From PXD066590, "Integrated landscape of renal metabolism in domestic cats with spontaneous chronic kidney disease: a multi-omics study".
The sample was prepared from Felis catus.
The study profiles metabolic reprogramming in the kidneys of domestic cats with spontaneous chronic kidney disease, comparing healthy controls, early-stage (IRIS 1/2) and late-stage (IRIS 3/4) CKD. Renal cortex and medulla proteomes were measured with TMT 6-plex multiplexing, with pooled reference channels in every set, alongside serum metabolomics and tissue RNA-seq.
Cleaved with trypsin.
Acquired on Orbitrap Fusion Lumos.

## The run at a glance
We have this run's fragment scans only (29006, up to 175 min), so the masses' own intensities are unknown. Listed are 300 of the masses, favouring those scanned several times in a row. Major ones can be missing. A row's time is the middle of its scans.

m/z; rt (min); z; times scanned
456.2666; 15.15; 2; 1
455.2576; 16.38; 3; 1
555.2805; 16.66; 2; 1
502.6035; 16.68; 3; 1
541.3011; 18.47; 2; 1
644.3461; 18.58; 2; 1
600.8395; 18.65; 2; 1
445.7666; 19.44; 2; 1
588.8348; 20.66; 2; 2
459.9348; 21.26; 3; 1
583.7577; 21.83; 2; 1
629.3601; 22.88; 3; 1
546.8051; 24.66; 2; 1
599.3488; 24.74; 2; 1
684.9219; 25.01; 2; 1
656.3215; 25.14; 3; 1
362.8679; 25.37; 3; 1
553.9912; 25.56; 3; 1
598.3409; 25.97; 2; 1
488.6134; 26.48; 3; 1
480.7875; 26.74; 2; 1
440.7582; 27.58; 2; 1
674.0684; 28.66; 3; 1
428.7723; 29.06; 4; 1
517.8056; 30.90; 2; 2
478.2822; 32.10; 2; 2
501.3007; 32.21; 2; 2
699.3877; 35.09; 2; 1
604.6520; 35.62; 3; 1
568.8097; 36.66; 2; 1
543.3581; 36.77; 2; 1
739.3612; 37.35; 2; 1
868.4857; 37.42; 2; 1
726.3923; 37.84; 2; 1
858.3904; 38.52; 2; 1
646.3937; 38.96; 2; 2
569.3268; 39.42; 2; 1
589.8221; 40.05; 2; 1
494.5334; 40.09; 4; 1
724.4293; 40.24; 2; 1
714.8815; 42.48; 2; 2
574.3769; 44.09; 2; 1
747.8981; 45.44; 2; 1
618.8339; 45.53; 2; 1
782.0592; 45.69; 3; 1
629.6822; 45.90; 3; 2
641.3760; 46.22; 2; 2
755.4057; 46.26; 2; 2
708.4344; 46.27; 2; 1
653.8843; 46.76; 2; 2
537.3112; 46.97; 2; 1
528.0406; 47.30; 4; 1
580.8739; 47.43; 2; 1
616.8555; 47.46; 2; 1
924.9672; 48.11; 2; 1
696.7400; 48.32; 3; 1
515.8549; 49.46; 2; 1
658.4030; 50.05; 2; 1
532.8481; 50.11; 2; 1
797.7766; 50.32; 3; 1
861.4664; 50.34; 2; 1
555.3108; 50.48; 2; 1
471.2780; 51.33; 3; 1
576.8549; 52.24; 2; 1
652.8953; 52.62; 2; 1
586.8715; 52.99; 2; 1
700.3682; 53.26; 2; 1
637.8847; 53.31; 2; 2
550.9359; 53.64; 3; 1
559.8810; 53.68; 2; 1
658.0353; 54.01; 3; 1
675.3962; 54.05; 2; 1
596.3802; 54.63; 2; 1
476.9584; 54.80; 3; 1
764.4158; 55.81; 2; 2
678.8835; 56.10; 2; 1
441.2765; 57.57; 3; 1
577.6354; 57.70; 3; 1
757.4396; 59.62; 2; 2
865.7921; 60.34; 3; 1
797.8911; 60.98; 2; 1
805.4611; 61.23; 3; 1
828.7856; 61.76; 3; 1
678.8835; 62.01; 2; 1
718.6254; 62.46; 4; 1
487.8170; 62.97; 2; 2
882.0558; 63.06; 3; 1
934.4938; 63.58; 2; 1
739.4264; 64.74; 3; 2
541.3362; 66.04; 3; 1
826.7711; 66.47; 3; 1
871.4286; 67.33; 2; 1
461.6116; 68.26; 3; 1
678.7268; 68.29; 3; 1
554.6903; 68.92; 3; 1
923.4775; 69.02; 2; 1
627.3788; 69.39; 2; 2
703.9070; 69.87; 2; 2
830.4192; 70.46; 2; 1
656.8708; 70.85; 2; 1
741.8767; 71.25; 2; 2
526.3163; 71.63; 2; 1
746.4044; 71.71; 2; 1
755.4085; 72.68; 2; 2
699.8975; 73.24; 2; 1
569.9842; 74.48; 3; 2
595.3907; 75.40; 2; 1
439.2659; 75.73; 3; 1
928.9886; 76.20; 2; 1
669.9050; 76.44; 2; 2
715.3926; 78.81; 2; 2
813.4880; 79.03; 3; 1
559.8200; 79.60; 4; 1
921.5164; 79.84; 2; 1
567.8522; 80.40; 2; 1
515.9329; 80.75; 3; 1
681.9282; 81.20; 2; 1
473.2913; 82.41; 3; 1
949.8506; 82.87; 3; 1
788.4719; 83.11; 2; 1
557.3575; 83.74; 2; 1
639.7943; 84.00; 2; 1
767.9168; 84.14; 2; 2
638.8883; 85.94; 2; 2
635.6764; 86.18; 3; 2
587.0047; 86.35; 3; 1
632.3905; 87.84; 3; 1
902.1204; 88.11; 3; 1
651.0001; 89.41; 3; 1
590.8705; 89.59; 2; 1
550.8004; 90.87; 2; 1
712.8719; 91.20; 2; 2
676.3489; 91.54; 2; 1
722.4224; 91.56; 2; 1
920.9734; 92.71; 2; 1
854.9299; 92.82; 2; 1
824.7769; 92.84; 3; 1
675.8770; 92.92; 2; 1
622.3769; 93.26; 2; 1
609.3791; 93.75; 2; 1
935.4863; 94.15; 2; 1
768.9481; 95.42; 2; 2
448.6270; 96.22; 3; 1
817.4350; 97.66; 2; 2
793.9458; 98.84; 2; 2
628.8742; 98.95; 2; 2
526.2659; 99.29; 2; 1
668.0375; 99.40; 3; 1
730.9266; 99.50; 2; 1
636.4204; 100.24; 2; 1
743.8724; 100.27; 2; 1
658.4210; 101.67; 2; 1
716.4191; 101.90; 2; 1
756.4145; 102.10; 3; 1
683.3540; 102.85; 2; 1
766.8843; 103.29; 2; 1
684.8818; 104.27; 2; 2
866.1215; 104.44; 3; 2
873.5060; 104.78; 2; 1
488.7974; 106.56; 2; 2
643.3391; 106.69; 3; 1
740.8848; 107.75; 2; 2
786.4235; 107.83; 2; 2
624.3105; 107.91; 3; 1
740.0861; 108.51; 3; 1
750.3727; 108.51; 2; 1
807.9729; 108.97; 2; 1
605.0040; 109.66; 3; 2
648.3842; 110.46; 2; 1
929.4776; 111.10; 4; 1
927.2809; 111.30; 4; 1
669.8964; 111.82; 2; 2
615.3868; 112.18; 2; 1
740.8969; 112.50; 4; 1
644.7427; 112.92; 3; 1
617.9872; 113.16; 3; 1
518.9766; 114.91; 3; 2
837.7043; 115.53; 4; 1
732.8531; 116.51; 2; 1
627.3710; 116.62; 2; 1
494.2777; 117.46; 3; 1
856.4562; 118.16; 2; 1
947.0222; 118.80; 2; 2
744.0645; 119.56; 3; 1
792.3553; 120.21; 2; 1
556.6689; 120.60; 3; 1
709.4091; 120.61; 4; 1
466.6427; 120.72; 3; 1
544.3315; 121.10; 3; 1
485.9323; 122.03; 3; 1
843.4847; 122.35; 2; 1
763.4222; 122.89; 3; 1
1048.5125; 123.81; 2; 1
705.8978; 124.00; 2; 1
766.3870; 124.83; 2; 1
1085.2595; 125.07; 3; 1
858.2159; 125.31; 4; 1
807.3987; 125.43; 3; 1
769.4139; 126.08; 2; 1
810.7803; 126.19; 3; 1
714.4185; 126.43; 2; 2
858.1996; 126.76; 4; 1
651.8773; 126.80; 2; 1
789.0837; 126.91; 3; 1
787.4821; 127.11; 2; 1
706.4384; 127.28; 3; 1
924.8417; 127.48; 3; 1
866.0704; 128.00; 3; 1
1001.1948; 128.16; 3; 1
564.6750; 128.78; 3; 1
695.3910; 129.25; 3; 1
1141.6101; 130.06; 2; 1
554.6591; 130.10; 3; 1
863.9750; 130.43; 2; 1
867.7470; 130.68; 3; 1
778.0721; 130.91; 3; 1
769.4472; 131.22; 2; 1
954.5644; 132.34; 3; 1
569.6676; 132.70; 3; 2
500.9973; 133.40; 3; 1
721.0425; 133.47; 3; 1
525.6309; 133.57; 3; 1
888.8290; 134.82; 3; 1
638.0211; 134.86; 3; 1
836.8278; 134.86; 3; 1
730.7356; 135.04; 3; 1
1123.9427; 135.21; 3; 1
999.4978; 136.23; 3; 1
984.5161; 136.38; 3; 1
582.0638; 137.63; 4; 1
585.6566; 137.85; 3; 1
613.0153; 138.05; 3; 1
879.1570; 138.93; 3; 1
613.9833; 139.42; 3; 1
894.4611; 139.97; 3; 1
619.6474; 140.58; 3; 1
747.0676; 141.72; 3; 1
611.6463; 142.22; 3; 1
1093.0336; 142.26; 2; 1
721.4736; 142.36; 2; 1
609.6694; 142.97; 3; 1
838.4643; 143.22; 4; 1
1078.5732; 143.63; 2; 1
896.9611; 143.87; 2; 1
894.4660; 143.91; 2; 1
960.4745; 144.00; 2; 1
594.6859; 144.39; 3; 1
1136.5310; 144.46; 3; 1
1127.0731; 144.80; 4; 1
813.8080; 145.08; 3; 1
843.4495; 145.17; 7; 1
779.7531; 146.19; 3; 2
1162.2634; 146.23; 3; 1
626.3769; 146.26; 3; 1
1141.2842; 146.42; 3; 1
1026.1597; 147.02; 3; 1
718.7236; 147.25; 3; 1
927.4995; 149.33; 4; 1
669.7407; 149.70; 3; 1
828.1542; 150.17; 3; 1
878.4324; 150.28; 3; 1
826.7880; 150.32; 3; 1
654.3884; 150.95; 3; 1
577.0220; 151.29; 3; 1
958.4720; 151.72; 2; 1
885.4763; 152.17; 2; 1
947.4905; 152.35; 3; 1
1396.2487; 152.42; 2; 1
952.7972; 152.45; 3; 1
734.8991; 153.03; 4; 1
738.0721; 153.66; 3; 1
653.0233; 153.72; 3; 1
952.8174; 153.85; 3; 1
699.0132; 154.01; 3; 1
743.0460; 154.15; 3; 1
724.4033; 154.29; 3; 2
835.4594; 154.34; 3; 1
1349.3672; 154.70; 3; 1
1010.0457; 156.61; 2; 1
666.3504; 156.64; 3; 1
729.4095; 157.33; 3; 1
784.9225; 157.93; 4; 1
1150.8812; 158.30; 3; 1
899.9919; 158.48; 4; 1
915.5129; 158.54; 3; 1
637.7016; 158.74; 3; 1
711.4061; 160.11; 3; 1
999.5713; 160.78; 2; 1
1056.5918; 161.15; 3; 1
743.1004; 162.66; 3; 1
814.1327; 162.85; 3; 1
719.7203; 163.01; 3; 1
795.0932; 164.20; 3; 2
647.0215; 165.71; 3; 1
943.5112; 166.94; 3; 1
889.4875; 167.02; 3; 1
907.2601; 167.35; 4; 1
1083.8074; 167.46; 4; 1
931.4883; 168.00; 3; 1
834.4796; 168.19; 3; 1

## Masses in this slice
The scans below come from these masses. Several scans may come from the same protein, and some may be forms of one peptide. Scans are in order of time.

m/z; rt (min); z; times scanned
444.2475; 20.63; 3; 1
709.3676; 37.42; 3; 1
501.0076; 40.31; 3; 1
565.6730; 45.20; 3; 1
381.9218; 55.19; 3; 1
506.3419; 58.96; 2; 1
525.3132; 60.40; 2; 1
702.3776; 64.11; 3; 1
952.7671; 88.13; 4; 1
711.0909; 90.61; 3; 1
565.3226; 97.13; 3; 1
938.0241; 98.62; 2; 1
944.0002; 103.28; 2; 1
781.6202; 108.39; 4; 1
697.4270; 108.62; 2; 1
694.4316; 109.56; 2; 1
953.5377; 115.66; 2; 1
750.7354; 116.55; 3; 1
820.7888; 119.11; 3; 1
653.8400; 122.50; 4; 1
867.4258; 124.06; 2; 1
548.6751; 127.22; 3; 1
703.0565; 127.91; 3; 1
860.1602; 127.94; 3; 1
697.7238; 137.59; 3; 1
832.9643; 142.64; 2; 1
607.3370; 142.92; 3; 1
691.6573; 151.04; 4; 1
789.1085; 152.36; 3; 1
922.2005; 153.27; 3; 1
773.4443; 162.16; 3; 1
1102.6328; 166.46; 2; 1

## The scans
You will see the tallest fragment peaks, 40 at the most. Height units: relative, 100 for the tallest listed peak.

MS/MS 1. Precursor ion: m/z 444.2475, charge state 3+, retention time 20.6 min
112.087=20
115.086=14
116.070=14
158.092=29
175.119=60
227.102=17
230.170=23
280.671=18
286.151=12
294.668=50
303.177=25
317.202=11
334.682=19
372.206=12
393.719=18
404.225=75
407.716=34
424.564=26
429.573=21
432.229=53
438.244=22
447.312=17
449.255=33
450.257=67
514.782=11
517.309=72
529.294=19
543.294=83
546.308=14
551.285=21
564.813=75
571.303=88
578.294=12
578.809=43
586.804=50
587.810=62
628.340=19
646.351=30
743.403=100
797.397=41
Explained peaks: 112.087 immonium R-NH3 | 158.092 y1-NH3+ | 175.119 y1+ | 227.102 int PE | 230.170 intact tag | 286.151 y3-NH3+ | 294.668 b3++ | 303.177 y3+ | 317.202 b1+ | 334.682 b4-NH3++ | 372.206 y7++ | 404.225 y4+ | 407.716 b5++ | 432.229 b2+ | 438.244 prec-H2O+++ | 450.257 y8++ | 514.782 b7++ | 517.309 y5+ | 543.294 b8++ | 571.303 b3-NH3+ | 578.809 b9++ | 628.340 y6-H2O+ | 646.351 y6+ | 743.403 y7+ | 797.397 b5-NH3+
Putative IDs: {"(tmt)-SDRPELTGAR": 0.99}
From: Electron transfer flavoprotein subunit alpha, mitochondrial (ETFA, A0ABI7Y222)

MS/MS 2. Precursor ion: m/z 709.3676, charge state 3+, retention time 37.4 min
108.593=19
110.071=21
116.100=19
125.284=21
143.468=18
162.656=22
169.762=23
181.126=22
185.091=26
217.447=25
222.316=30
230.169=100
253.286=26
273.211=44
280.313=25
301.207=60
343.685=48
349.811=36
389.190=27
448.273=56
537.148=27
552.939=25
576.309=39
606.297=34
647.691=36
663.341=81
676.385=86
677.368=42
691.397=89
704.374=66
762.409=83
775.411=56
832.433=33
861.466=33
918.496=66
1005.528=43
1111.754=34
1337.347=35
Explained peaks: 230.169 intact tag | 576.309 y6+ | 663.341 y7+ | 704.374 b6+ | 762.409 y8+ | 775.411 b7+ | 832.433 b8+ | 918.496 y10+ | 1005.528 y11+
Putative IDs: {"(tmt)-SAATSGAGSTTSGVVSGSLGSR": 0.90}
From: HECT-type E3 ubiquitin transferase (HUWE1, A0ABI7WBH8)

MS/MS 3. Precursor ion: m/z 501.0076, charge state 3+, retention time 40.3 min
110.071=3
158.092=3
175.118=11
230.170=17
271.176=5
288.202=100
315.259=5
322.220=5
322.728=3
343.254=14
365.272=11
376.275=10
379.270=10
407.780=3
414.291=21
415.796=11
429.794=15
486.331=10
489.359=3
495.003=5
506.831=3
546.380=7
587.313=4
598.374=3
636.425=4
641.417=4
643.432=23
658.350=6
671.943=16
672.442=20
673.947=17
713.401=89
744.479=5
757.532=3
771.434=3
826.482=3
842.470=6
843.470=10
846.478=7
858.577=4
Explained peaks: 230.170 intact tag | 322.220 y4++ | 322.728 b2++ | 376.275 y1+ | 379.270 b3++ | 429.794 b4++ | 489.359 y2+ | 495.003 prec-H2O+++ | 506.831 b6++ | 546.380 y3+ | 643.432 y4+ | 744.479 y5+ | 757.532 b3+ | 858.577 b4+
Putative IDs: {"(tmt)-K(tmt)GLTPGLK(tmt)": 0.99}
From: Long-chain-fatty-acid--CoA ligase (ACSL5, A0ABI7W132)

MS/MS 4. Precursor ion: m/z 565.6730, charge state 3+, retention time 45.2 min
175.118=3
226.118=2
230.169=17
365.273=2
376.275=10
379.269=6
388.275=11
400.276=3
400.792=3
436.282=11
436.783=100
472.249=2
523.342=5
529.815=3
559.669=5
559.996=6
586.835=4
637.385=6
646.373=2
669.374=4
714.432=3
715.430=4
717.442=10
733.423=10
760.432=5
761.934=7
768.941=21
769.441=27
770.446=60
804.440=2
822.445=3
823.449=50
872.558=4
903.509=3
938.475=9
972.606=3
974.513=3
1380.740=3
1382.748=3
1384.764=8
Explained peaks: 230.169 intact tag | 376.275 y1+ | 379.269 b3++ | 400.276 b2+ | 436.783 b4++ | 523.342 y2+ | 529.815 b6++ | 559.669 prec-H2O+++ | 559.996 prec-NH3+++ | 586.835 b7++ | 637.385 y3+ | 823.449 y5+ | 872.558 b4+ | 938.475 y6+
Putative IDs: {"(tmt)-GLK(tmt)N(deam)GENFK(tmt)": 0.99}
From: Electron transfer flavoprotein subunit alpha, mitochondrial (ETFA, A0ABI7Y222)

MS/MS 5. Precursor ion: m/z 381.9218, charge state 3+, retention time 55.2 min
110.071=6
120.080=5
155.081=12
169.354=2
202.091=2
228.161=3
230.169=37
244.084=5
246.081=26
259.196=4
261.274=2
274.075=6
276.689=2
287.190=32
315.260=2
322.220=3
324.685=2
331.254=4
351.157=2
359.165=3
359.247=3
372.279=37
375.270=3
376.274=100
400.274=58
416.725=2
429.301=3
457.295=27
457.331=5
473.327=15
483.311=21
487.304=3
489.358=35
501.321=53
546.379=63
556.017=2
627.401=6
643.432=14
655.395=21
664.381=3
Relative to scan 3, this peptide measures about 357.26 Da lighter. Recurring here: that scan's y1+, y2+, y3+, y4+ and y4++. Moved by the same mass: that scan's b3+ to 400.274 (b2+ here), b4+ to 501.321 (b3+ here).
Explained peaks: 155.081 int PG | 230.169 intact tag | 259.196 a1+ | 287.190 b1+ | 322.220 y4++ | 359.247 y1-NH3+ | 372.279 a2+ | 376.274 y1+ | 400.274 b2+ | 473.327 a3+ | 483.311 b3-H2O+ | 489.358 y2+ | 501.321 b3+ | 546.379 y3+ | 627.401 a5+ | 643.432 y4+ | 655.395 b5+
Putative IDs: {"(tmt)-GLTPGLK(tmt)": 0.99}
From: Long-chain-fatty-acid--CoA ligase (ACSL5, A0ABI7W132)

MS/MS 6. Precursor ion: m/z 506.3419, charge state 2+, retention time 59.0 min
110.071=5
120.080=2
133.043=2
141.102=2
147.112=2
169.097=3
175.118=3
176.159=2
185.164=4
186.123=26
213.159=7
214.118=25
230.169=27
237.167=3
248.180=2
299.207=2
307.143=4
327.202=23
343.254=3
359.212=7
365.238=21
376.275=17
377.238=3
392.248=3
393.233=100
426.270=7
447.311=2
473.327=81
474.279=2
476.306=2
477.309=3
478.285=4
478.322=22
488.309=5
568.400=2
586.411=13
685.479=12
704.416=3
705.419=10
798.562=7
Explained peaks: 185.164 int VI-CO | 186.123 a2+ | 213.159 int VI | 214.118 b2+ | 230.169 intact tag | 299.207 a3+ | 327.202 b3+ | 376.275 y1+ | 426.270 b4+ | 473.327 y2+ | 568.400 y3-H2O+ | 586.411 y3+ | 685.479 y4+ | 798.562 y5+
Putative IDs: {"NVIVIPK(tmt)": 0.99}
From: NADP-dependent oxidoreductase domain-containing protein (A0ABI7XRY6)

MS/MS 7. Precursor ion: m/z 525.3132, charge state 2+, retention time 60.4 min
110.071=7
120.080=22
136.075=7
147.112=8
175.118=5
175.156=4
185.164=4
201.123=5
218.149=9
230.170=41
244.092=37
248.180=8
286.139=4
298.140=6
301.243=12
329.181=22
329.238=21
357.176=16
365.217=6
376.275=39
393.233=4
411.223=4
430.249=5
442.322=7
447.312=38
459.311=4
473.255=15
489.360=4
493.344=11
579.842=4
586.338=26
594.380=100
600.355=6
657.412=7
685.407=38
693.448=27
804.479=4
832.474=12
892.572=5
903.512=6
Explained peaks: 120.080 immonium F | 230.170 intact tag | 244.092 b3+ | 286.139 int GDL | 329.181 a4+ | 357.176 b4+ | 376.275 y1+ | 447.312 y2+ | 594.380 y3+ | 693.448 y4+
Putative IDs: {"AGDLVFAK(tmt)": 0.99}
From: PWWP domain-containing protein (HDGFL3, A0ABI7ZYB6)

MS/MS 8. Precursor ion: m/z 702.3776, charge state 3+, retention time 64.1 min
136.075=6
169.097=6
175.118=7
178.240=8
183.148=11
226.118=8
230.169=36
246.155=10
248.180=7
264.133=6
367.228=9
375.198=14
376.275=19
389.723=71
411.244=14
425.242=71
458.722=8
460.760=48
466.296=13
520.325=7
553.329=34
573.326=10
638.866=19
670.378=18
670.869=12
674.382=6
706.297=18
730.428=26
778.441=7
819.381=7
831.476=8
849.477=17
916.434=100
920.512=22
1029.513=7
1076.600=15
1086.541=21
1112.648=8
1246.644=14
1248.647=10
Explained peaks: 169.097 int PA | 175.118 y1+ | 226.118 int PAG | 230.169 intact tag | 246.155 y2+ | 367.228 b1+ | 375.198 y3+ | 389.723 b6++ | 425.242 b7++ | 458.722 y8++ | 460.760 b8++ | 466.296 b2+ | 553.329 b3+ | 706.297 y6+ | 778.441 b6+ | 819.381 y7+ | 849.477 b7+ | 916.434 y8+ | 920.512 b8+ | 1029.513 y9+ | 1076.600 b10+ | 1086.541 y10+
Putative IDs: {"(tmt)-HVSPAGAAVGIPLSEDEAR": 0.99}
From: Bifunctional purine biosynthesis protein ATIC (ATIC, A0ABI7ZRX7)

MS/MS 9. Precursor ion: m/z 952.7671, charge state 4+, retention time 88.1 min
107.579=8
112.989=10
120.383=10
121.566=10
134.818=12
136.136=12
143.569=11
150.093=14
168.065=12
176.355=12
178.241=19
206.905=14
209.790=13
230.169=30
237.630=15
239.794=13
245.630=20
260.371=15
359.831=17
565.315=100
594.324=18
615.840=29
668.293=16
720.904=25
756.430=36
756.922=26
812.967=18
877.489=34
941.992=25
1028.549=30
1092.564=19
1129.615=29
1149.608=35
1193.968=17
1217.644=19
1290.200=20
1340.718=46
Explained peaks: 230.169 intact tag | 565.315 b6++ | 615.840 b7++ | 720.904 b9++ | 756.430 b10++ | 812.967 b11++ | 877.489 b12++ | 1028.549 b15++ | 1092.564 y15++ | 1129.615 b6+
Putative IDs: {"(tmt)-ENK(tmt)PSDTPLALESTNTEK(tmt)ETSLEETK(tmt)": 0.90}
From: HECT-type E3 ubiquitin transferase (HUWE1, A0ABI7WBH8)

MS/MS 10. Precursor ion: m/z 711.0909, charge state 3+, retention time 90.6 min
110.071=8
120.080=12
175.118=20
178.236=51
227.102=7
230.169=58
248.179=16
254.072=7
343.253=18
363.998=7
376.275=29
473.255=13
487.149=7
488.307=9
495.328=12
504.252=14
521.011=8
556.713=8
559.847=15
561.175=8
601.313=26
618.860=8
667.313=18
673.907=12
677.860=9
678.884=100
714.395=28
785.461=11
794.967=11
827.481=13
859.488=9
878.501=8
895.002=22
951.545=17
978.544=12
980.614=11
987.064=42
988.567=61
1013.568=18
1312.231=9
Explained peaks: 230.169 intact tag | 343.253 b1+ | 376.275 y1+ | 495.328 y4++ | 559.847 y5++ | 673.907 y7++ | 785.461 b5+ | 794.967 y9++ | 859.488 y10++ | 878.501 b11++ | 895.002 y11++ | 1013.568 b7+
Putative IDs: {"(tmt)-LAELELDEQQK(tmt)K(tmt)": 0.99}
From: Dual specificity mitogen-activated protein kinase kinase 2 (MAP2K2, A0ABI8AQM9)

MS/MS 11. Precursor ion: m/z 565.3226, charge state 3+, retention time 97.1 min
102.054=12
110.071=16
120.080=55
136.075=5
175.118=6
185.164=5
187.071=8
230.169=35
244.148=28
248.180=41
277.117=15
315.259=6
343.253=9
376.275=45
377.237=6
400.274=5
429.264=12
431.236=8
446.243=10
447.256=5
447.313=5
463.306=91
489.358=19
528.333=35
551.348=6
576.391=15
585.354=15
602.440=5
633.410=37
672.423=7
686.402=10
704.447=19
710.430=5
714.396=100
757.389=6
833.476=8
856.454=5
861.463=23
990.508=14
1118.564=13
Explained peaks: 102.054 immonium E | 120.080 immonium F | 187.071 int GE | 230.169 intact tag | 277.117 int EF | 376.275 y1+ | 429.264 b3+ | 463.306 y2+ | 528.333 b4+ | 576.391 y3+ | 585.354 b5+ | 633.410 y4+ | 686.402 a6+ | 704.447 y5+ | 714.396 b6+ | 861.463 b7+ | 990.508 b8+ | 1118.564 b10+
Putative IDs: {"(tmt)-AAGVGEFEAGISK(tmt)": 0.99}
From: Elongation factor 1-alpha 1 (EEF1A1, Q66RN5)

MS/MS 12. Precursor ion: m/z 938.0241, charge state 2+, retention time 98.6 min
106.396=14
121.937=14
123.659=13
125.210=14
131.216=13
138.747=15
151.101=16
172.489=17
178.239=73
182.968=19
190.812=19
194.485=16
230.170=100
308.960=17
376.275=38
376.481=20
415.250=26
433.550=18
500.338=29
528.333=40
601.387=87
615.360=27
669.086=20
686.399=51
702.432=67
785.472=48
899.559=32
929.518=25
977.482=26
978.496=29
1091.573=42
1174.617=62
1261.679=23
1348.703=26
Explained peaks: 230.170 intact tag | 376.275 y1+ | 415.250 b2+ | 500.338 a3+ | 528.333 b3+ | 601.387 y3+ | 615.360 b4+ | 686.399 b5+ | 702.432 y4+ | 785.472 b6+ | 929.518 prec-NH3++ | 977.482 y6+
Putative IDs: {"(tmt)-ANISAVIC(cam)DTPQK(tmt)": 0.99}
From: Long-chain-fatty-acid--CoA ligase (ACSL5, A0ABI7W132)

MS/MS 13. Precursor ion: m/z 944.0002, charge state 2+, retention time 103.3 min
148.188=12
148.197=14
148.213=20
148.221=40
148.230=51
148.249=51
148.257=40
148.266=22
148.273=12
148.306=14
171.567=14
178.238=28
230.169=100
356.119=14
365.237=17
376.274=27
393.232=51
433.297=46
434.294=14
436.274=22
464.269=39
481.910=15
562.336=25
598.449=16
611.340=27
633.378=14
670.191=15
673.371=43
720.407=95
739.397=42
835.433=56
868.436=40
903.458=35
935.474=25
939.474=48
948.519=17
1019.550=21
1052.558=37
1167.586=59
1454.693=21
Explained peaks: 230.169 intact tag | 365.237 a1+ | 376.274 y1+ | 393.232 b1+ | 436.274 a2+ | 464.269 b2+ | 562.336 y3+ | 611.340 b3+ | 633.378 y4+ | 720.407 y5+ | 739.397 b4+ | 835.433 y6+ | 868.436 b5+ | 935.474 prec-NH3++ | 939.474 b6+ | 948.519 y7+ | 1019.550 y8+ | 1052.558 b7+ | 1167.586 b8+
Putative IDs: {"(tmt)-YAFQEALN(deam)SAGEK(tmt)": 0.90, "(tmt)-YAFQEALN(deam)SAEGK(tmt)": 0.10}
The order of two neighbouring residues is in doubt.
From: Thioredoxin domain-containing protein (A0ABI7Z5B6)

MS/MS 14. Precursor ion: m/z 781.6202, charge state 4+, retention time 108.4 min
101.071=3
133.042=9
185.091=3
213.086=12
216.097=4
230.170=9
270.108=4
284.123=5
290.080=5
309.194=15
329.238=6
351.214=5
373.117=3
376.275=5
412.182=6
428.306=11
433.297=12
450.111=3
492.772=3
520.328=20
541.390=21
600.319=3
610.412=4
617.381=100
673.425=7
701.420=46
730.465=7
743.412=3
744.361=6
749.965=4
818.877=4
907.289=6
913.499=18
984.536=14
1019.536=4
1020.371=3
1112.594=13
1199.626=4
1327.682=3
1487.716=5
Explained peaks: 101.071 immonium Q | 133.042 immonium C(cam) | 185.091 int PS | 213.086 int PD | 216.097 int QS | 230.170 intact tag | 270.108 int PDG | 284.123 int PDA | 290.080 int C(cam)E | 309.194 y4++ | 329.238 b1+ | 373.117 int C(cam)PD | 376.275 y1+ | 412.182 int PDAQ | 428.306 b2+ | 433.297 y2+ | 450.111 int C(cam)C(cam)E | 520.328 y3+ | 541.390 b3+ | 617.381 y4+ | 673.425 a4+ | 701.420 b4+ | 730.465 y5+ | 818.877 y13++ | 913.499 b6+ | 984.536 b7+ | 1019.536 y7+ | 1112.594 b8+ | 1199.626 b9+ | 1327.682 b10+ | 1487.716 b11+
Putative IDs: {"(tmt)-VVLC(cam)PDAQSQC(cam)PDGSTC(cam)C(cam)ELPSGK(tmt)": 0.99}
From: G-protein coupled receptors family 2 profile 1 domain-containing protein (GRN, A0ABI7ZKN1)

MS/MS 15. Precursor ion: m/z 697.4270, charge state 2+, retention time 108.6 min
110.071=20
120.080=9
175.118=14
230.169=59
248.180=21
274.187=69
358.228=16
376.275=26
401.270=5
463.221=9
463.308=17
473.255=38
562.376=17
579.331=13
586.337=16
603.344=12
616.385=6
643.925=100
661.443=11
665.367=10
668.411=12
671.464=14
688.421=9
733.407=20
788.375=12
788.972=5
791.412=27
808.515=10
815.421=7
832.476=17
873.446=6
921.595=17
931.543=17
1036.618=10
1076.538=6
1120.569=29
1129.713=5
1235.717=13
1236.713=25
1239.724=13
Explained peaks: 120.080 immonium F | 230.169 intact tag | 358.228 b1+ | 376.275 y1+ | 463.308 y2+ | 473.255 b2+ | 562.376 y3+ | 586.337 b3+ | 661.443 y4+ | 688.421 prec-H2O++ | 733.407 b4+ | 808.515 y5+ | 832.476 b5+ | 921.595 y6+ | 931.543 b6+ | 1036.618 y7+
Putative IDs: {"(tmt)-QDLFVVSK(tmt)": 0.99}
From: NADP-dependent oxidoreductase domain-containing protein (A0ABI7XRY6)

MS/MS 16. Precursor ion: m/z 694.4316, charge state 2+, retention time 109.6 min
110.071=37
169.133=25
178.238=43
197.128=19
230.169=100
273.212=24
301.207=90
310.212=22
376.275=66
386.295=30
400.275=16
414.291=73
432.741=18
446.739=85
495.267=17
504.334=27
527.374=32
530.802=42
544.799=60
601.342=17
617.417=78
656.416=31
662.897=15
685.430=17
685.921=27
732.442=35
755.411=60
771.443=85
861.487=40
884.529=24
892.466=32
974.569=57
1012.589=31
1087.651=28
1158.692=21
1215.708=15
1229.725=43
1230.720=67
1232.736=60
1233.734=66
Explained peaks: 230.169 intact tag | 273.212 a1+ | 301.207 b1+ | 376.275 y1+ | 386.295 a2+ | 414.291 b2+ | 504.334 y2+ | 527.374 b3+ | 617.417 y3+ | 656.416 b4+ | 685.430 prec-H2O++ | 685.921 prec-NH3++ | 732.442 y4+ | 771.443 b5+ | 861.487 y5+ | 884.529 b6+ | 974.569 y6+ | 1012.589 b7+ | 1087.651 y7+
Putative IDs: {"(tmt)-AILEDLQK(tmt)": 0.99}
From: Long-chain-fatty-acid--CoA ligase (ACSL5, A0ABI7W132)

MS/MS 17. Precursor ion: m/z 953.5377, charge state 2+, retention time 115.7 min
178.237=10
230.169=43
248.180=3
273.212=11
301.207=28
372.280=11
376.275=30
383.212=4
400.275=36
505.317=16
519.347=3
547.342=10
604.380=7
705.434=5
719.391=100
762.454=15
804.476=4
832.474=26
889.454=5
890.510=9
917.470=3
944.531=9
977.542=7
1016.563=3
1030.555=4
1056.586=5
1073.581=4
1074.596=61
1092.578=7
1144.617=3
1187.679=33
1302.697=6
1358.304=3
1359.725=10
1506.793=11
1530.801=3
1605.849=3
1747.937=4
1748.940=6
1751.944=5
Explained peaks: 230.169 intact tag | 273.212 a1+ | 301.207 b1+ | 372.280 a2+ | 376.275 y1+ | 400.275 b2+ | 505.317 y2+ | 519.347 a3+ | 547.342 b3+ | 604.380 y3+ | 705.434 y4+ | 719.391 b5+ | 762.454 y5+ | 804.476 a6+ | 832.474 b6+ | 890.510 y7+ | 944.531 prec-H2O++ | 977.542 y8+ | 1016.563 b8+ | 1056.586 y9-H2O+ | 1073.581 b9+ | 1074.596 y9+ | 1144.617 b10+ | 1187.679 y10+ | 1302.697 b12+ | 1359.725 y12+ | 1506.793 y13+ | 1530.801 b14+
Putative IDs: {"(tmt)-AVFGDLPSGAGTVEK(tmt)": 0.99}
From: Aldose 1-epimerase (GALM, A0ABI7YSR3)

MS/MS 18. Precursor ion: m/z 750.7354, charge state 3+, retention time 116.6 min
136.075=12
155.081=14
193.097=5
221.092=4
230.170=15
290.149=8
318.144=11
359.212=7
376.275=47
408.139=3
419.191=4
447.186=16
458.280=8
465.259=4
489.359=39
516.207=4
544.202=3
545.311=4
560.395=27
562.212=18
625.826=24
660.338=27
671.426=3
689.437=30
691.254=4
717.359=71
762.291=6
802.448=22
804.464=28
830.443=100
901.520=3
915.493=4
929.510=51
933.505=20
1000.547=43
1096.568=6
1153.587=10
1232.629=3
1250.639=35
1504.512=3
Explained peaks: 136.075 immonium Y | 155.081 int PG | 193.097 int GY-CO | 221.092 int GY | 230.170 intact tag | 318.144 int PGY | 359.212 b1+ | 376.275 y1+ | 408.139 int YED | 447.186 int PGYE | 458.280 b2+ | 489.359 y2+ | 545.311 b3+ | 560.395 y3+ | 562.212 int PGYED | 625.826 y9++ | 660.338 b4+ | 671.426 y4-H2O+ | 689.437 y4+ | 691.254 int PGYEDE | 717.359 b5+ | 802.448 a6+ | 804.464 y5+ | 830.443 b6+ | 901.520 a7+ | 915.493 y6-H2O+ | 929.510 b7+ | 933.505 y6+ | 1000.547 b8+ | 1096.568 y7+ | 1153.587 y8+ | 1232.629 y9-H2O+ | 1250.639 y9+
Putative IDs: {"(tmt)-EVSDGIVAPGYEDEALK(tmt)": 0.99}
From: Bifunctional purine biosynthesis protein ATIC (ATIC, A0ABI7ZRX7)

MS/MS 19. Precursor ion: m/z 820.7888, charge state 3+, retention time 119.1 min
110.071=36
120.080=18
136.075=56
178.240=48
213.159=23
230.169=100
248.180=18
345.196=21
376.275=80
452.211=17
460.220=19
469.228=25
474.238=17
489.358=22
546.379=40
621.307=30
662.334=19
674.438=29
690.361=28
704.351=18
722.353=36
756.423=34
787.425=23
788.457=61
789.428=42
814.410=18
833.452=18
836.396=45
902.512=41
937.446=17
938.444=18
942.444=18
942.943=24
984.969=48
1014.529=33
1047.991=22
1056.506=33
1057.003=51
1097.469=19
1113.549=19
Explained peaks: 230.169 intact tag | 376.275 y1+ | 489.358 y2+ | 546.379 y3+ | 674.438 y4+ | 690.361 b5+ | 789.428 b6+ | 902.512 b7+
Putative IDs: {"(tmt)-TQGSSVLGQQLQEEAQGLK(tmt) as its M+1 isotope": 0.90}
From: Prominin 2 (PROM2, A0ABI7XZV1)

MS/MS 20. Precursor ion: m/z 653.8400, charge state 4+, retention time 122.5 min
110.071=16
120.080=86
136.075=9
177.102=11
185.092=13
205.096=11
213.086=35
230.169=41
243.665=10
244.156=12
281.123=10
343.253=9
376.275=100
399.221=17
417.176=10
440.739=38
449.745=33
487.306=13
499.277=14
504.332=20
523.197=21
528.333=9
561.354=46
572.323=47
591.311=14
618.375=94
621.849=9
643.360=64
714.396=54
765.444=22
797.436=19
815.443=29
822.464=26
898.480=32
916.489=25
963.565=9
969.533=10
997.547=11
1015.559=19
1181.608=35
Explained peaks: 120.080 immonium F | 177.102 int FG-CO | 185.092 int PD-CO | 205.096 int FG | 213.086 int PD | 230.169 intact tag | 244.156 y2-NH3++ | 343.253 b1+ | 376.275 y1+ | 417.176 int PDFG | 487.306 y2-NH3+ | 504.332 y2+ | 561.354 y3+ | 572.323 b4+ | 591.311 y9++ | 618.375 y4+ | 643.360 b5+ | 714.396 b6+ | 765.444 y5+ | 797.436 b7-H2O+ | 815.443 b7+ | 822.464 y6+ | 898.480 b8-H2O+ | 916.489 b8+ | 969.533 y7+ | 997.547 b9-H2O+ | 1015.559 b9+ | 1181.608 y9+
Putative IDs: {"(tmt)-IGGDAATTVNNSTPDFGFGGQK(tmt)": 0.99}
From: K Homology domain-containing protein (KHSRP, A0ABI8ASL3)

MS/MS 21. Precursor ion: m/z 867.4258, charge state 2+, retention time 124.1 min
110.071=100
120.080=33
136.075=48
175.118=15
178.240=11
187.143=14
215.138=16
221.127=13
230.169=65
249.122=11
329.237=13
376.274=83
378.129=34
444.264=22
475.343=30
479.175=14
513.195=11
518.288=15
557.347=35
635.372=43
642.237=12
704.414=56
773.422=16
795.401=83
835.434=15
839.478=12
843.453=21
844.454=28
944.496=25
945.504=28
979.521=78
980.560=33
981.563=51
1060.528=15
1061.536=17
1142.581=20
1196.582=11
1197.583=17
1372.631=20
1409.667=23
Explained peaks: 120.080 immonium F | 136.075 immonium Y | 187.143 a2+ | 215.138 b2+ | 230.169 intact tag | 376.274 y1+ | 378.129 int FDD | 475.343 y2+ | 479.175 int TFDD | 635.372 y3+ | 795.401 y4+ | 979.521 y6+ | 1142.581 y7+ | 1372.631 y9+
Putative IDs: {"ITFDDYIAC(cam)C(cam)VK(tmt)": 0.99}
From: EF-hand domain-containing protein (SRI, A0ABI7WBZ3)

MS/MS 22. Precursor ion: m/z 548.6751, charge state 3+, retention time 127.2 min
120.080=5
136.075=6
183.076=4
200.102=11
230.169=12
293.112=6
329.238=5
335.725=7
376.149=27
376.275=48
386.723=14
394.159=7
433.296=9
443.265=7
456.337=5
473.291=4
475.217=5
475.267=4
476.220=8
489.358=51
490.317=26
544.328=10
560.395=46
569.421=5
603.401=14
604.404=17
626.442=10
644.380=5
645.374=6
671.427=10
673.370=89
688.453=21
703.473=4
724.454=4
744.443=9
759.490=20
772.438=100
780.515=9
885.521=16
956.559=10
Explained peaks: nothing assigned
Putative IDs: none found

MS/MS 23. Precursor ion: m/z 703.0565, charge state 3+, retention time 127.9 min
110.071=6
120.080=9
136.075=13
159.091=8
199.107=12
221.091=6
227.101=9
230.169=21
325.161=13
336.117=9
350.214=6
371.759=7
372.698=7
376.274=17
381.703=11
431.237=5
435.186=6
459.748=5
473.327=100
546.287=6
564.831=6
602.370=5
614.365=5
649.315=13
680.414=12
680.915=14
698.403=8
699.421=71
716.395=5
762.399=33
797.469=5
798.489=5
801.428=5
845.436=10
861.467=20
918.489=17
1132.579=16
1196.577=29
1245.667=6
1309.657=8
Explained peaks: 136.075 immonium Y | 199.107 int PE-CO | 221.091 int GY | 227.101 int PE | 230.169 intact tag | 336.117 int GYD | 350.214 y4++ | 376.274 y1+ | 435.186 int VGYD | 473.327 y2+ | 602.370 y3+ | 649.315 b4+ | 698.403 b5-CH4SO+ | 699.421 y4+ | 762.399 b5+ | 797.469 b6-CH4SO+ | 798.489 y5+ | 861.467 b6+ | 918.489 b7+ | 1132.579 b9-CH4SO+ | 1196.577 b9+ | 1245.667 b10-CH4SO+ | 1309.657 b10+
Putative IDs: {"(tmt)-GM(ox)NTLVGYDLVPEPK(tmt)": 0.99}
From: Cytochrome c oxidase subunit 5A, mitochondrial (COX5A, A0ABI7ZZN3)

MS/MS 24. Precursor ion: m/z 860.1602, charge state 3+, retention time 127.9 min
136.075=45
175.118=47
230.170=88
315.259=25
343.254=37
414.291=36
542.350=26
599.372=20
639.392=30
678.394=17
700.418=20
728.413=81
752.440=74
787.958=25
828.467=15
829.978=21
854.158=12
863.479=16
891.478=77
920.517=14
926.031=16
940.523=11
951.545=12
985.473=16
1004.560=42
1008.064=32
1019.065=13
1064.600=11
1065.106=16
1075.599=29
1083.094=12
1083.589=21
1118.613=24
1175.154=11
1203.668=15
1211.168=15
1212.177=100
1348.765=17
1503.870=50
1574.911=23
Explained peaks: 136.075 immonium Y | 175.118 y1+ | 230.170 intact tag | 315.259 a1+ | 343.254 b1+ | 414.291 b2+ | 542.350 b3+ | 599.372 b4+ | 639.392 y8++ | 678.394 y5+ | 700.418 a5+ | 728.413 b5+ | 752.440 y10++ | 787.958 y11++ | 829.978 b11++ | 854.158 prec-H2O+++ | 863.479 a6+ | 891.478 b6+ | 920.517 y7+ | 926.031 y13++ | 940.523 int PEK(tmt)IEN | 1004.560 b7+ | 1008.064 b14++ | 1019.065 y15++ | 1064.600 b15++ | 1065.106 b15++ 13C | 1075.599 b8+ | 1083.094 y16++ | 1083.589 y16++ 13C | 1118.613 y17++ | 1503.870 y10+ | 1574.911 y11+
Putative IDs: {"(tmt)-LAQGEYIAPEK(tmt)IENIYIR": 0.99}
From: Long-chain-fatty-acid--CoA ligase (ACSL5, A0ABI7W132)

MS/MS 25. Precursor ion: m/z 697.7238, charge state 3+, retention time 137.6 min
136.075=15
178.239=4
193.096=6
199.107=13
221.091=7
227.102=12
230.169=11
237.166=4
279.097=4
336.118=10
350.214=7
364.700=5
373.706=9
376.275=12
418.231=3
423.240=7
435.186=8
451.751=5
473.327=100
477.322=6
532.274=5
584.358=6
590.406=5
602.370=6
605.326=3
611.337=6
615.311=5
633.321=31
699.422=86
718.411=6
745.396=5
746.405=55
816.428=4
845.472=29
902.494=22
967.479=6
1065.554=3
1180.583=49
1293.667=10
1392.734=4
Against scan 23, the neutral mass is about 16.00 Da lighter. Recurring here: scan 23's y1+, y2+, y3+, y4+ and y4++. Shifted by that mass: that scan's b4+ to 633.321, b5+ to 746.405, b6+ to 845.472, b7+ to 902.494, b9+ to 1180.583.
Explained peaks: 136.075 immonium Y | 193.096 int GY-CO | 199.107 int PE-CO | 221.091 int GY | 227.102 int PE | 230.169 intact tag | 237.166 y2++ | 279.097 int YD | 336.118 int GYD | 350.214 y4++ | 376.275 y1+ | 418.231 b2+ | 435.186 int VGYD | 473.327 y2+ | 532.274 b3+ | 584.358 y3-H2O+ | 602.370 y3+ | 605.326 a4+ | 615.311 b4-H2O+ | 633.321 b4+ | 699.422 y4+ | 718.411 a5+ | 746.405 b5+ | 845.472 b6+ | 902.494 b7+ | 1065.554 b8+ | 1180.583 b9+ | 1293.667 b10+ | 1392.734 b11+
Putative IDs: {"(tmt)-GMNTLVGYDLVPEPK(tmt)": 0.99}
From: Cytochrome c oxidase subunit 5A, mitochondrial (COX5A, A0ABI7ZZN3)

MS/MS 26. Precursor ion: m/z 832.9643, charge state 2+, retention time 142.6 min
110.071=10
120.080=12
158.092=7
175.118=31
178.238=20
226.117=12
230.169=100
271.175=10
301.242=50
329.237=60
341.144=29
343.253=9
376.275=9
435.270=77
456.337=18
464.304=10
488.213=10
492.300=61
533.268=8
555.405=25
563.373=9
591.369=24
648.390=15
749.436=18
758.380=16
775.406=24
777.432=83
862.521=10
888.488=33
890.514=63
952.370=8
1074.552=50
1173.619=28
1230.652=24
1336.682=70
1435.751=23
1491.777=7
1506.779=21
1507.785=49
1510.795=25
Explained peaks: 120.080 immonium F | 158.092 y1-NH3+ | 175.118 y1+ | 226.117 int PQ | 230.169 intact tag | 271.175 y2-NH3+ | 301.242 a1+ | 329.237 b1+ | 341.144 int PQD | 435.270 y3+ | 464.304 a2+ | 488.213 int PQDF | 492.300 b2+ | 533.268 y4-NH3+ | 563.373 a3+ | 591.369 b3+ | 648.390 b4+ | 749.436 a5+ | 758.380 y6-NH3+ | 775.406 y6+ | 777.432 b5+ | 862.521 a6+ | 888.488 y7+ | 890.514 b6+ | 1074.552 y9+ | 1173.619 y10+ | 1230.652 b9+ | 1336.682 y11+
Putative IDs: {"(tmt)-VYVGELPQDFLR": 0.99}
From: Toll interacting protein (TOLLIP, A0ABI7W756)

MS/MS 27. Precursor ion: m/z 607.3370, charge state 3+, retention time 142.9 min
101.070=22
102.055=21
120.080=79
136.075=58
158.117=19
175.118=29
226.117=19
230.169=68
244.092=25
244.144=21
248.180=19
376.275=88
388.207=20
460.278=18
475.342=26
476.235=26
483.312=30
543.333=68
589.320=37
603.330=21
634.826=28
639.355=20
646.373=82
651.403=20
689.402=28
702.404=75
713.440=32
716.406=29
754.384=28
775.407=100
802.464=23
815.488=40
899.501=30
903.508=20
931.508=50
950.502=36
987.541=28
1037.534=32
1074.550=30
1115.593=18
Explained peaks: 101.070 immonium Q | 102.055 immonium E | 120.080 immonium F | 136.075 immonium Y | 175.118 y1+ | 230.169 intact tag | 388.207 y6++ | 483.312 b3+ | 646.373 b4+ | 775.407 y6+ | 802.464 b6+ | 903.508 a7+ | 931.508 b7+ | 1074.550 y9+
Putative IDs: {"(tmt)-GPVYVGELPQDFLR as its M+1 isotope": 0.99}
From: Toll interacting protein (TOLLIP, A0ABI7W756)

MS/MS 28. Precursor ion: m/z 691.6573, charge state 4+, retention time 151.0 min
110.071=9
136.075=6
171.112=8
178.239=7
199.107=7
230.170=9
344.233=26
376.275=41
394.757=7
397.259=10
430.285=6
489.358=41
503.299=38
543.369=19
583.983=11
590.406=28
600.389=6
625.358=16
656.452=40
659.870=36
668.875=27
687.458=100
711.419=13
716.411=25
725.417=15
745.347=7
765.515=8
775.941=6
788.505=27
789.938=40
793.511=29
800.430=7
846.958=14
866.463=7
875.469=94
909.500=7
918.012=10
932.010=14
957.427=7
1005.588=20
Explained peaks: 110.071 immonium H | 171.112 int GL | 199.107 int TP | 230.170 intact tag | 344.233 y4++ | 376.275 y1+ | 394.757 y5++ | 397.259 b5++ | 430.285 b2+ | 489.358 y2+ | 503.299 b7++ | 543.369 b3+ | 590.406 y3+ | 625.358 b9++ | 656.452 b4+ | 659.870 b10-H2O++ | 668.875 b10++ | 687.458 y4+ | 716.411 b11-H2O++ | 725.417 b11++ | 765.515 a5+ | 788.505 y5+ | 789.938 b12++ | 793.511 b5+ | 846.958 b13++ | 866.463 b14-H2O++ | 875.469 b14++ | 932.010 b15++ | 1005.588 b7+
Putative IDs: {"(tmt)-SILLHPDPFSIENGLLTPTLK(tmt)": 0.99}
From: Long-chain-fatty-acid--CoA ligase (ACSL5, A0ABI7W132)

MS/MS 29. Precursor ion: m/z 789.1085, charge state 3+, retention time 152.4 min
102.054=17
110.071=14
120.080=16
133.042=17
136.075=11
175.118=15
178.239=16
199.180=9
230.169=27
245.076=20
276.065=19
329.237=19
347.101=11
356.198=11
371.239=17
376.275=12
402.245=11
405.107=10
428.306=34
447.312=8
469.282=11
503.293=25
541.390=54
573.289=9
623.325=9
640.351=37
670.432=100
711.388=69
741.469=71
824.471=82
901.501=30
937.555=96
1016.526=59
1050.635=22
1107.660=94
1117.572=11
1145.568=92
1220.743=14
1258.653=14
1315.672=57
Explained peaks: 102.054 immonium E | 110.071 immonium H | 133.042 immonium C(cam) | 175.118 y1+ | 230.169 intact tag | 245.076 int DE | 276.065 int C(cam)D | 329.237 b1+ | 347.101 int AC(cam)D | 356.198 y6++ | 402.245 y3+ | 405.107 int C(cam)DE | 428.306 b2+ | 469.282 y8++ | 503.293 y4+ | 541.390 b3+ | 623.325 y5-NH3+ | 640.351 y5+ | 670.432 b4+ | 711.388 y6+ | 741.469 b5+ | 824.471 y7+ | 901.501 b6+ | 937.555 y8+ | 1016.526 b7+ | 1050.635 y9+ | 1107.660 y10+ | 1117.572 a8+ | 1145.568 b8+ | 1220.743 y11+ | 1258.653 b9+ | 1315.672 b10+
Putative IDs: {"(tmt)-VVIEAC(cam)DELGIILAHTNLR": 0.99}
From: Bifunctional purine biosynthesis protein ATIC (ATIC, A0ABI7ZRX7)

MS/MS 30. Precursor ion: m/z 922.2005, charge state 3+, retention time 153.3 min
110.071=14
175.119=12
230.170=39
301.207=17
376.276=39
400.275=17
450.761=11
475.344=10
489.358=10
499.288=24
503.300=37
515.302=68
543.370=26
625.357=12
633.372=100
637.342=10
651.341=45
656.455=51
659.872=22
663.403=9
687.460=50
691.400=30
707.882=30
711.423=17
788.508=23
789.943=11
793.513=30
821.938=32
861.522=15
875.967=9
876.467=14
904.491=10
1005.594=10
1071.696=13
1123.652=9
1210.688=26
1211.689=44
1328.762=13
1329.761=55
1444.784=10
Against scan 28, this peptide measures about 0.98 Da heavier. Shared peaks include scan 28's b7+, b7++, b9++, b12++, y1+, y2+, y4+ and y5+. Shifted by that mass, divided by the ion's charge: that scan's b14++ to 875.967.
Explained peaks: 110.071 immonium H | 230.170 intact tag | 376.276 y1+ | 489.358 y2+ | 503.300 b7++ | 543.370 b3+ | 625.357 b9++ | 656.455 b4+ | 659.872 b10-H2O++ | 687.460 y4+ | 788.508 y5+ | 789.943 b12++ | 793.513 b5+ | 875.967 b14++ | 876.467 b14++ 13C | 1005.594 b7+ | 1071.696 y8+
Putative IDs: {"(tmt)-SILLHPDPFSIEN(deam)GLLTPTLK(tmt)": 0.98}
From: Long-chain-fatty-acid--CoA ligase (ACSL5, A0ABI7W132)

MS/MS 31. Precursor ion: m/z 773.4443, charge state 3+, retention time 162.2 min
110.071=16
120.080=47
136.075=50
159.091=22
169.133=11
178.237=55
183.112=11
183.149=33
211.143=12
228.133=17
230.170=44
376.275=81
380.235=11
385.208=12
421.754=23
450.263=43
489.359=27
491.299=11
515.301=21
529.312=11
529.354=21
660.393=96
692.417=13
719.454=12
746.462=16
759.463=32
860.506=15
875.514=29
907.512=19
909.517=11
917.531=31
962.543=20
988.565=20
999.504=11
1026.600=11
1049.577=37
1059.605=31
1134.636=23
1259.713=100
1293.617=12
Explained peaks: 120.080 immonium F | 183.149 int PI-CO | 211.143 int PI | 230.170 intact tag | 385.208 int PISS | 529.354 b3+ | 660.393 b4+ | 759.463 b5+ | 860.506 b6+ | 875.514 y7+ | 917.531 b7+ | 962.543 y8+ | 988.565 b8+ | 1049.577 y9+ | 1059.605 b9+ | 1259.713 y11+
Putative IDs: {"(tmt)-VSLMVTGAAPISSPVLMFLR": 0.99}
From: Long-chain-fatty-acid--CoA ligase (ACSL5, A0ABI7W132)

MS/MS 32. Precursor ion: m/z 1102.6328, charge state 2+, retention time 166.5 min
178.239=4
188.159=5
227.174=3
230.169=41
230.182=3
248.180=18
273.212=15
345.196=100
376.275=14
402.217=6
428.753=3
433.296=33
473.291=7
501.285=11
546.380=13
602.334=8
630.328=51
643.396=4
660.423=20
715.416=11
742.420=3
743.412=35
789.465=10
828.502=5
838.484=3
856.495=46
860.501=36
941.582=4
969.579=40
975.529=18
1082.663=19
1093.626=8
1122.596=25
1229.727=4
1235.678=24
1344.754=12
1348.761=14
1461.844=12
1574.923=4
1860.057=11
Explained peaks: 227.174 int IL | 230.169 intact tag | 345.196 b1+ | 376.275 y1+ | 402.217 b2+ | 433.296 y2+ | 473.291 a3+ | 501.285 b3+ | 546.380 y3+ | 602.334 a4+ | 630.328 b4+ | 643.396 y4-NH3+ | 660.423 y4+ | 715.416 a5+ | 743.412 b5+ | 789.465 y5+ | 828.502 a6+ | 838.484 b6-H2O+ | 856.495 b6+ | 860.501 y6+ | 941.582 a7+ | 969.579 b7+ | 975.529 y7+ | 1082.663 b8+ | 1093.626 prec-H2O++ | 1122.596 y8+ | 1229.727 b9+ | 1235.678 y9+ | 1344.754 b10+ | 1348.761 y10+ | 1461.844 y11+ | 1574.923 y12+ | 1860.057 y15+
Putative IDs: {"(tmt)-N(deam)GVEILLLFDAENLGK(tmt)": 0.99}
From: Long-chain-fatty-acid--CoA ligase (ACSL5, A0ABI7W132)

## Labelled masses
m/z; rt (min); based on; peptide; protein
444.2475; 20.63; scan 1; (tmt)-SDRPELTGAR; ETFA
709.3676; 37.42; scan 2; (tmt)-SAATSGAGSTTSGVVSGSLGSR; HUWE1
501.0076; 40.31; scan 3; (tmt)-K(tmt)GLTPGLK(tmt); ACSL5
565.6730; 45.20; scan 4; (tmt)-GLK(tmt)N(deam)GENFK(tmt); ETFA
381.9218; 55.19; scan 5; (tmt)-GLTPGLK(tmt); ACSL5
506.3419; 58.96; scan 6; NVIVIPK(tmt); NADP-dependent oxidoreductase domain-containing protein (A0ABI7XRY6)
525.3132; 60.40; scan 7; AGDLVFAK(tmt); HDGFL3
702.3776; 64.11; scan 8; (tmt)-HVSPAGAAVGIPLSEDEAR; ATIC
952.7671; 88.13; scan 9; (tmt)-ENK(tmt)PSDTPLALESTNTEK(tmt)ETSLEETK(tmt); HUWE1
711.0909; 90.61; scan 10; (tmt)-LAELELDEQQK(tmt)K(tmt); MAP2K2
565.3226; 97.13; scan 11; (tmt)-AAGVGEFEAGISK(tmt); EEF1A1
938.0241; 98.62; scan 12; (tmt)-ANISAVIC(cam)DTPQK(tmt); ACSL5
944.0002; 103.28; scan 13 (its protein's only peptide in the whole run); (tmt)-YAFQEALN(deam)SAGEK(tmt); Thioredoxin domain-containing protein (A0ABI7Z5B6) (rests on one peptide)
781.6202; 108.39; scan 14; (tmt)-VVLC(cam)PDAQSQC(cam)PDGSTC(cam)C(cam)ELPSGK(tmt); GRN
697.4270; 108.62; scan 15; (tmt)-QDLFVVSK(tmt); NADP-dependent oxidoreductase domain-containing protein (A0ABI7XRY6)
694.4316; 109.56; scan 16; (tmt)-AILEDLQK(tmt); ACSL5
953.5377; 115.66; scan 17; (tmt)-AVFGDLPSGAGTVEK(tmt); GALM
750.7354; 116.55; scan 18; (tmt)-EVSDGIVAPGYEDEALK(tmt); ATIC
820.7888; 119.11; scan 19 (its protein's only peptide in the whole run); (tmt)-TQGSSVLGQQLQEEAQGLK(tmt) as its M+1 isotope; PROM2 (rests on one peptide)
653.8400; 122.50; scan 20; (tmt)-IGGDAATTVNNSTPDFGFGGQK(tmt); KHSRP
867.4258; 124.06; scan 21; ITFDDYIAC(cam)C(cam)VK(tmt); SRI
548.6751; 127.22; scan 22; unknown; -
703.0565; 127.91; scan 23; (tmt)-GM(ox)NTLVGYDLVPEPK(tmt); COX5A
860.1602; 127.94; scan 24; (tmt)-LAQGEYIAPEK(tmt)IENIYIR; ACSL5
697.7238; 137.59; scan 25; (tmt)-GMNTLVGYDLVPEPK(tmt); COX5A
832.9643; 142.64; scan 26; (tmt)-VYVGELPQDFLR; TOLLIP
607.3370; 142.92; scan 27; (tmt)-GPVYVGELPQDFLR as its M+1 isotope; TOLLIP
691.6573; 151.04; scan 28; (tmt)-SILLHPDPFSIENGLLTPTLK(tmt); ACSL5
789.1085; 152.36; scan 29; (tmt)-VVIEAC(cam)DELGIILAHTNLR; ATIC
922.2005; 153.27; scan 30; (tmt)-SILLHPDPFSIEN(deam)GLLTPTLK(tmt); ACSL5
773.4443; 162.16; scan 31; (tmt)-VSLMVTGAAPISSPVLMFLR; ACSL5
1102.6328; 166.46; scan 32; (tmt)-N(deam)GVEILLLFDAENLGK(tmt); ACSL5

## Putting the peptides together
- Scans 1 and 4: 2 peptides of Electron transfer flavoprotein subunit alpha, mitochondrial (ETFA, A0ABI7Y222). These scans cover residues 292-301 and 309-317 of its 418 residues.
- Scans 2 and 9: 2 peptides of HECT-type E3 ubiquitin transferase (HUWE1, A0ABI7WBH8). These scans cover residues 1761-1786 and 1889-1910 of its 4419 residues.
- Scans 3, 5, 12, 16, 24, 28, 30, 31 and 32: 8 peptides of Long-chain-fatty-acid--CoA ligase (ACSL5, A0ABI7W132). These scans cover residues 231-243, 253-260, 279-294, 466-485, 600-617, 671-678 and 693-713 of its 736 residues.
- Scans 6 and 15: 2 peptides of NADP-dependent oxidoreductase domain-containing protein (A0ABI7XRY6). These scans cover residues 377-384 and 557-563 of its 616 residues.
- Scans 8, 18 and 29: 3 peptides of Bifunctional purine biosynthesis protein ATIC (ATIC, A0ABI7ZRX7). These scans cover residues 267-285, 336-352 and 570-588 of its 592 residues.
- Scans 26 and 27: 2 peptides of Toll interacting protein (TOLLIP, A0ABI7W756). These scans cover residues 10-23 of its 274 residues.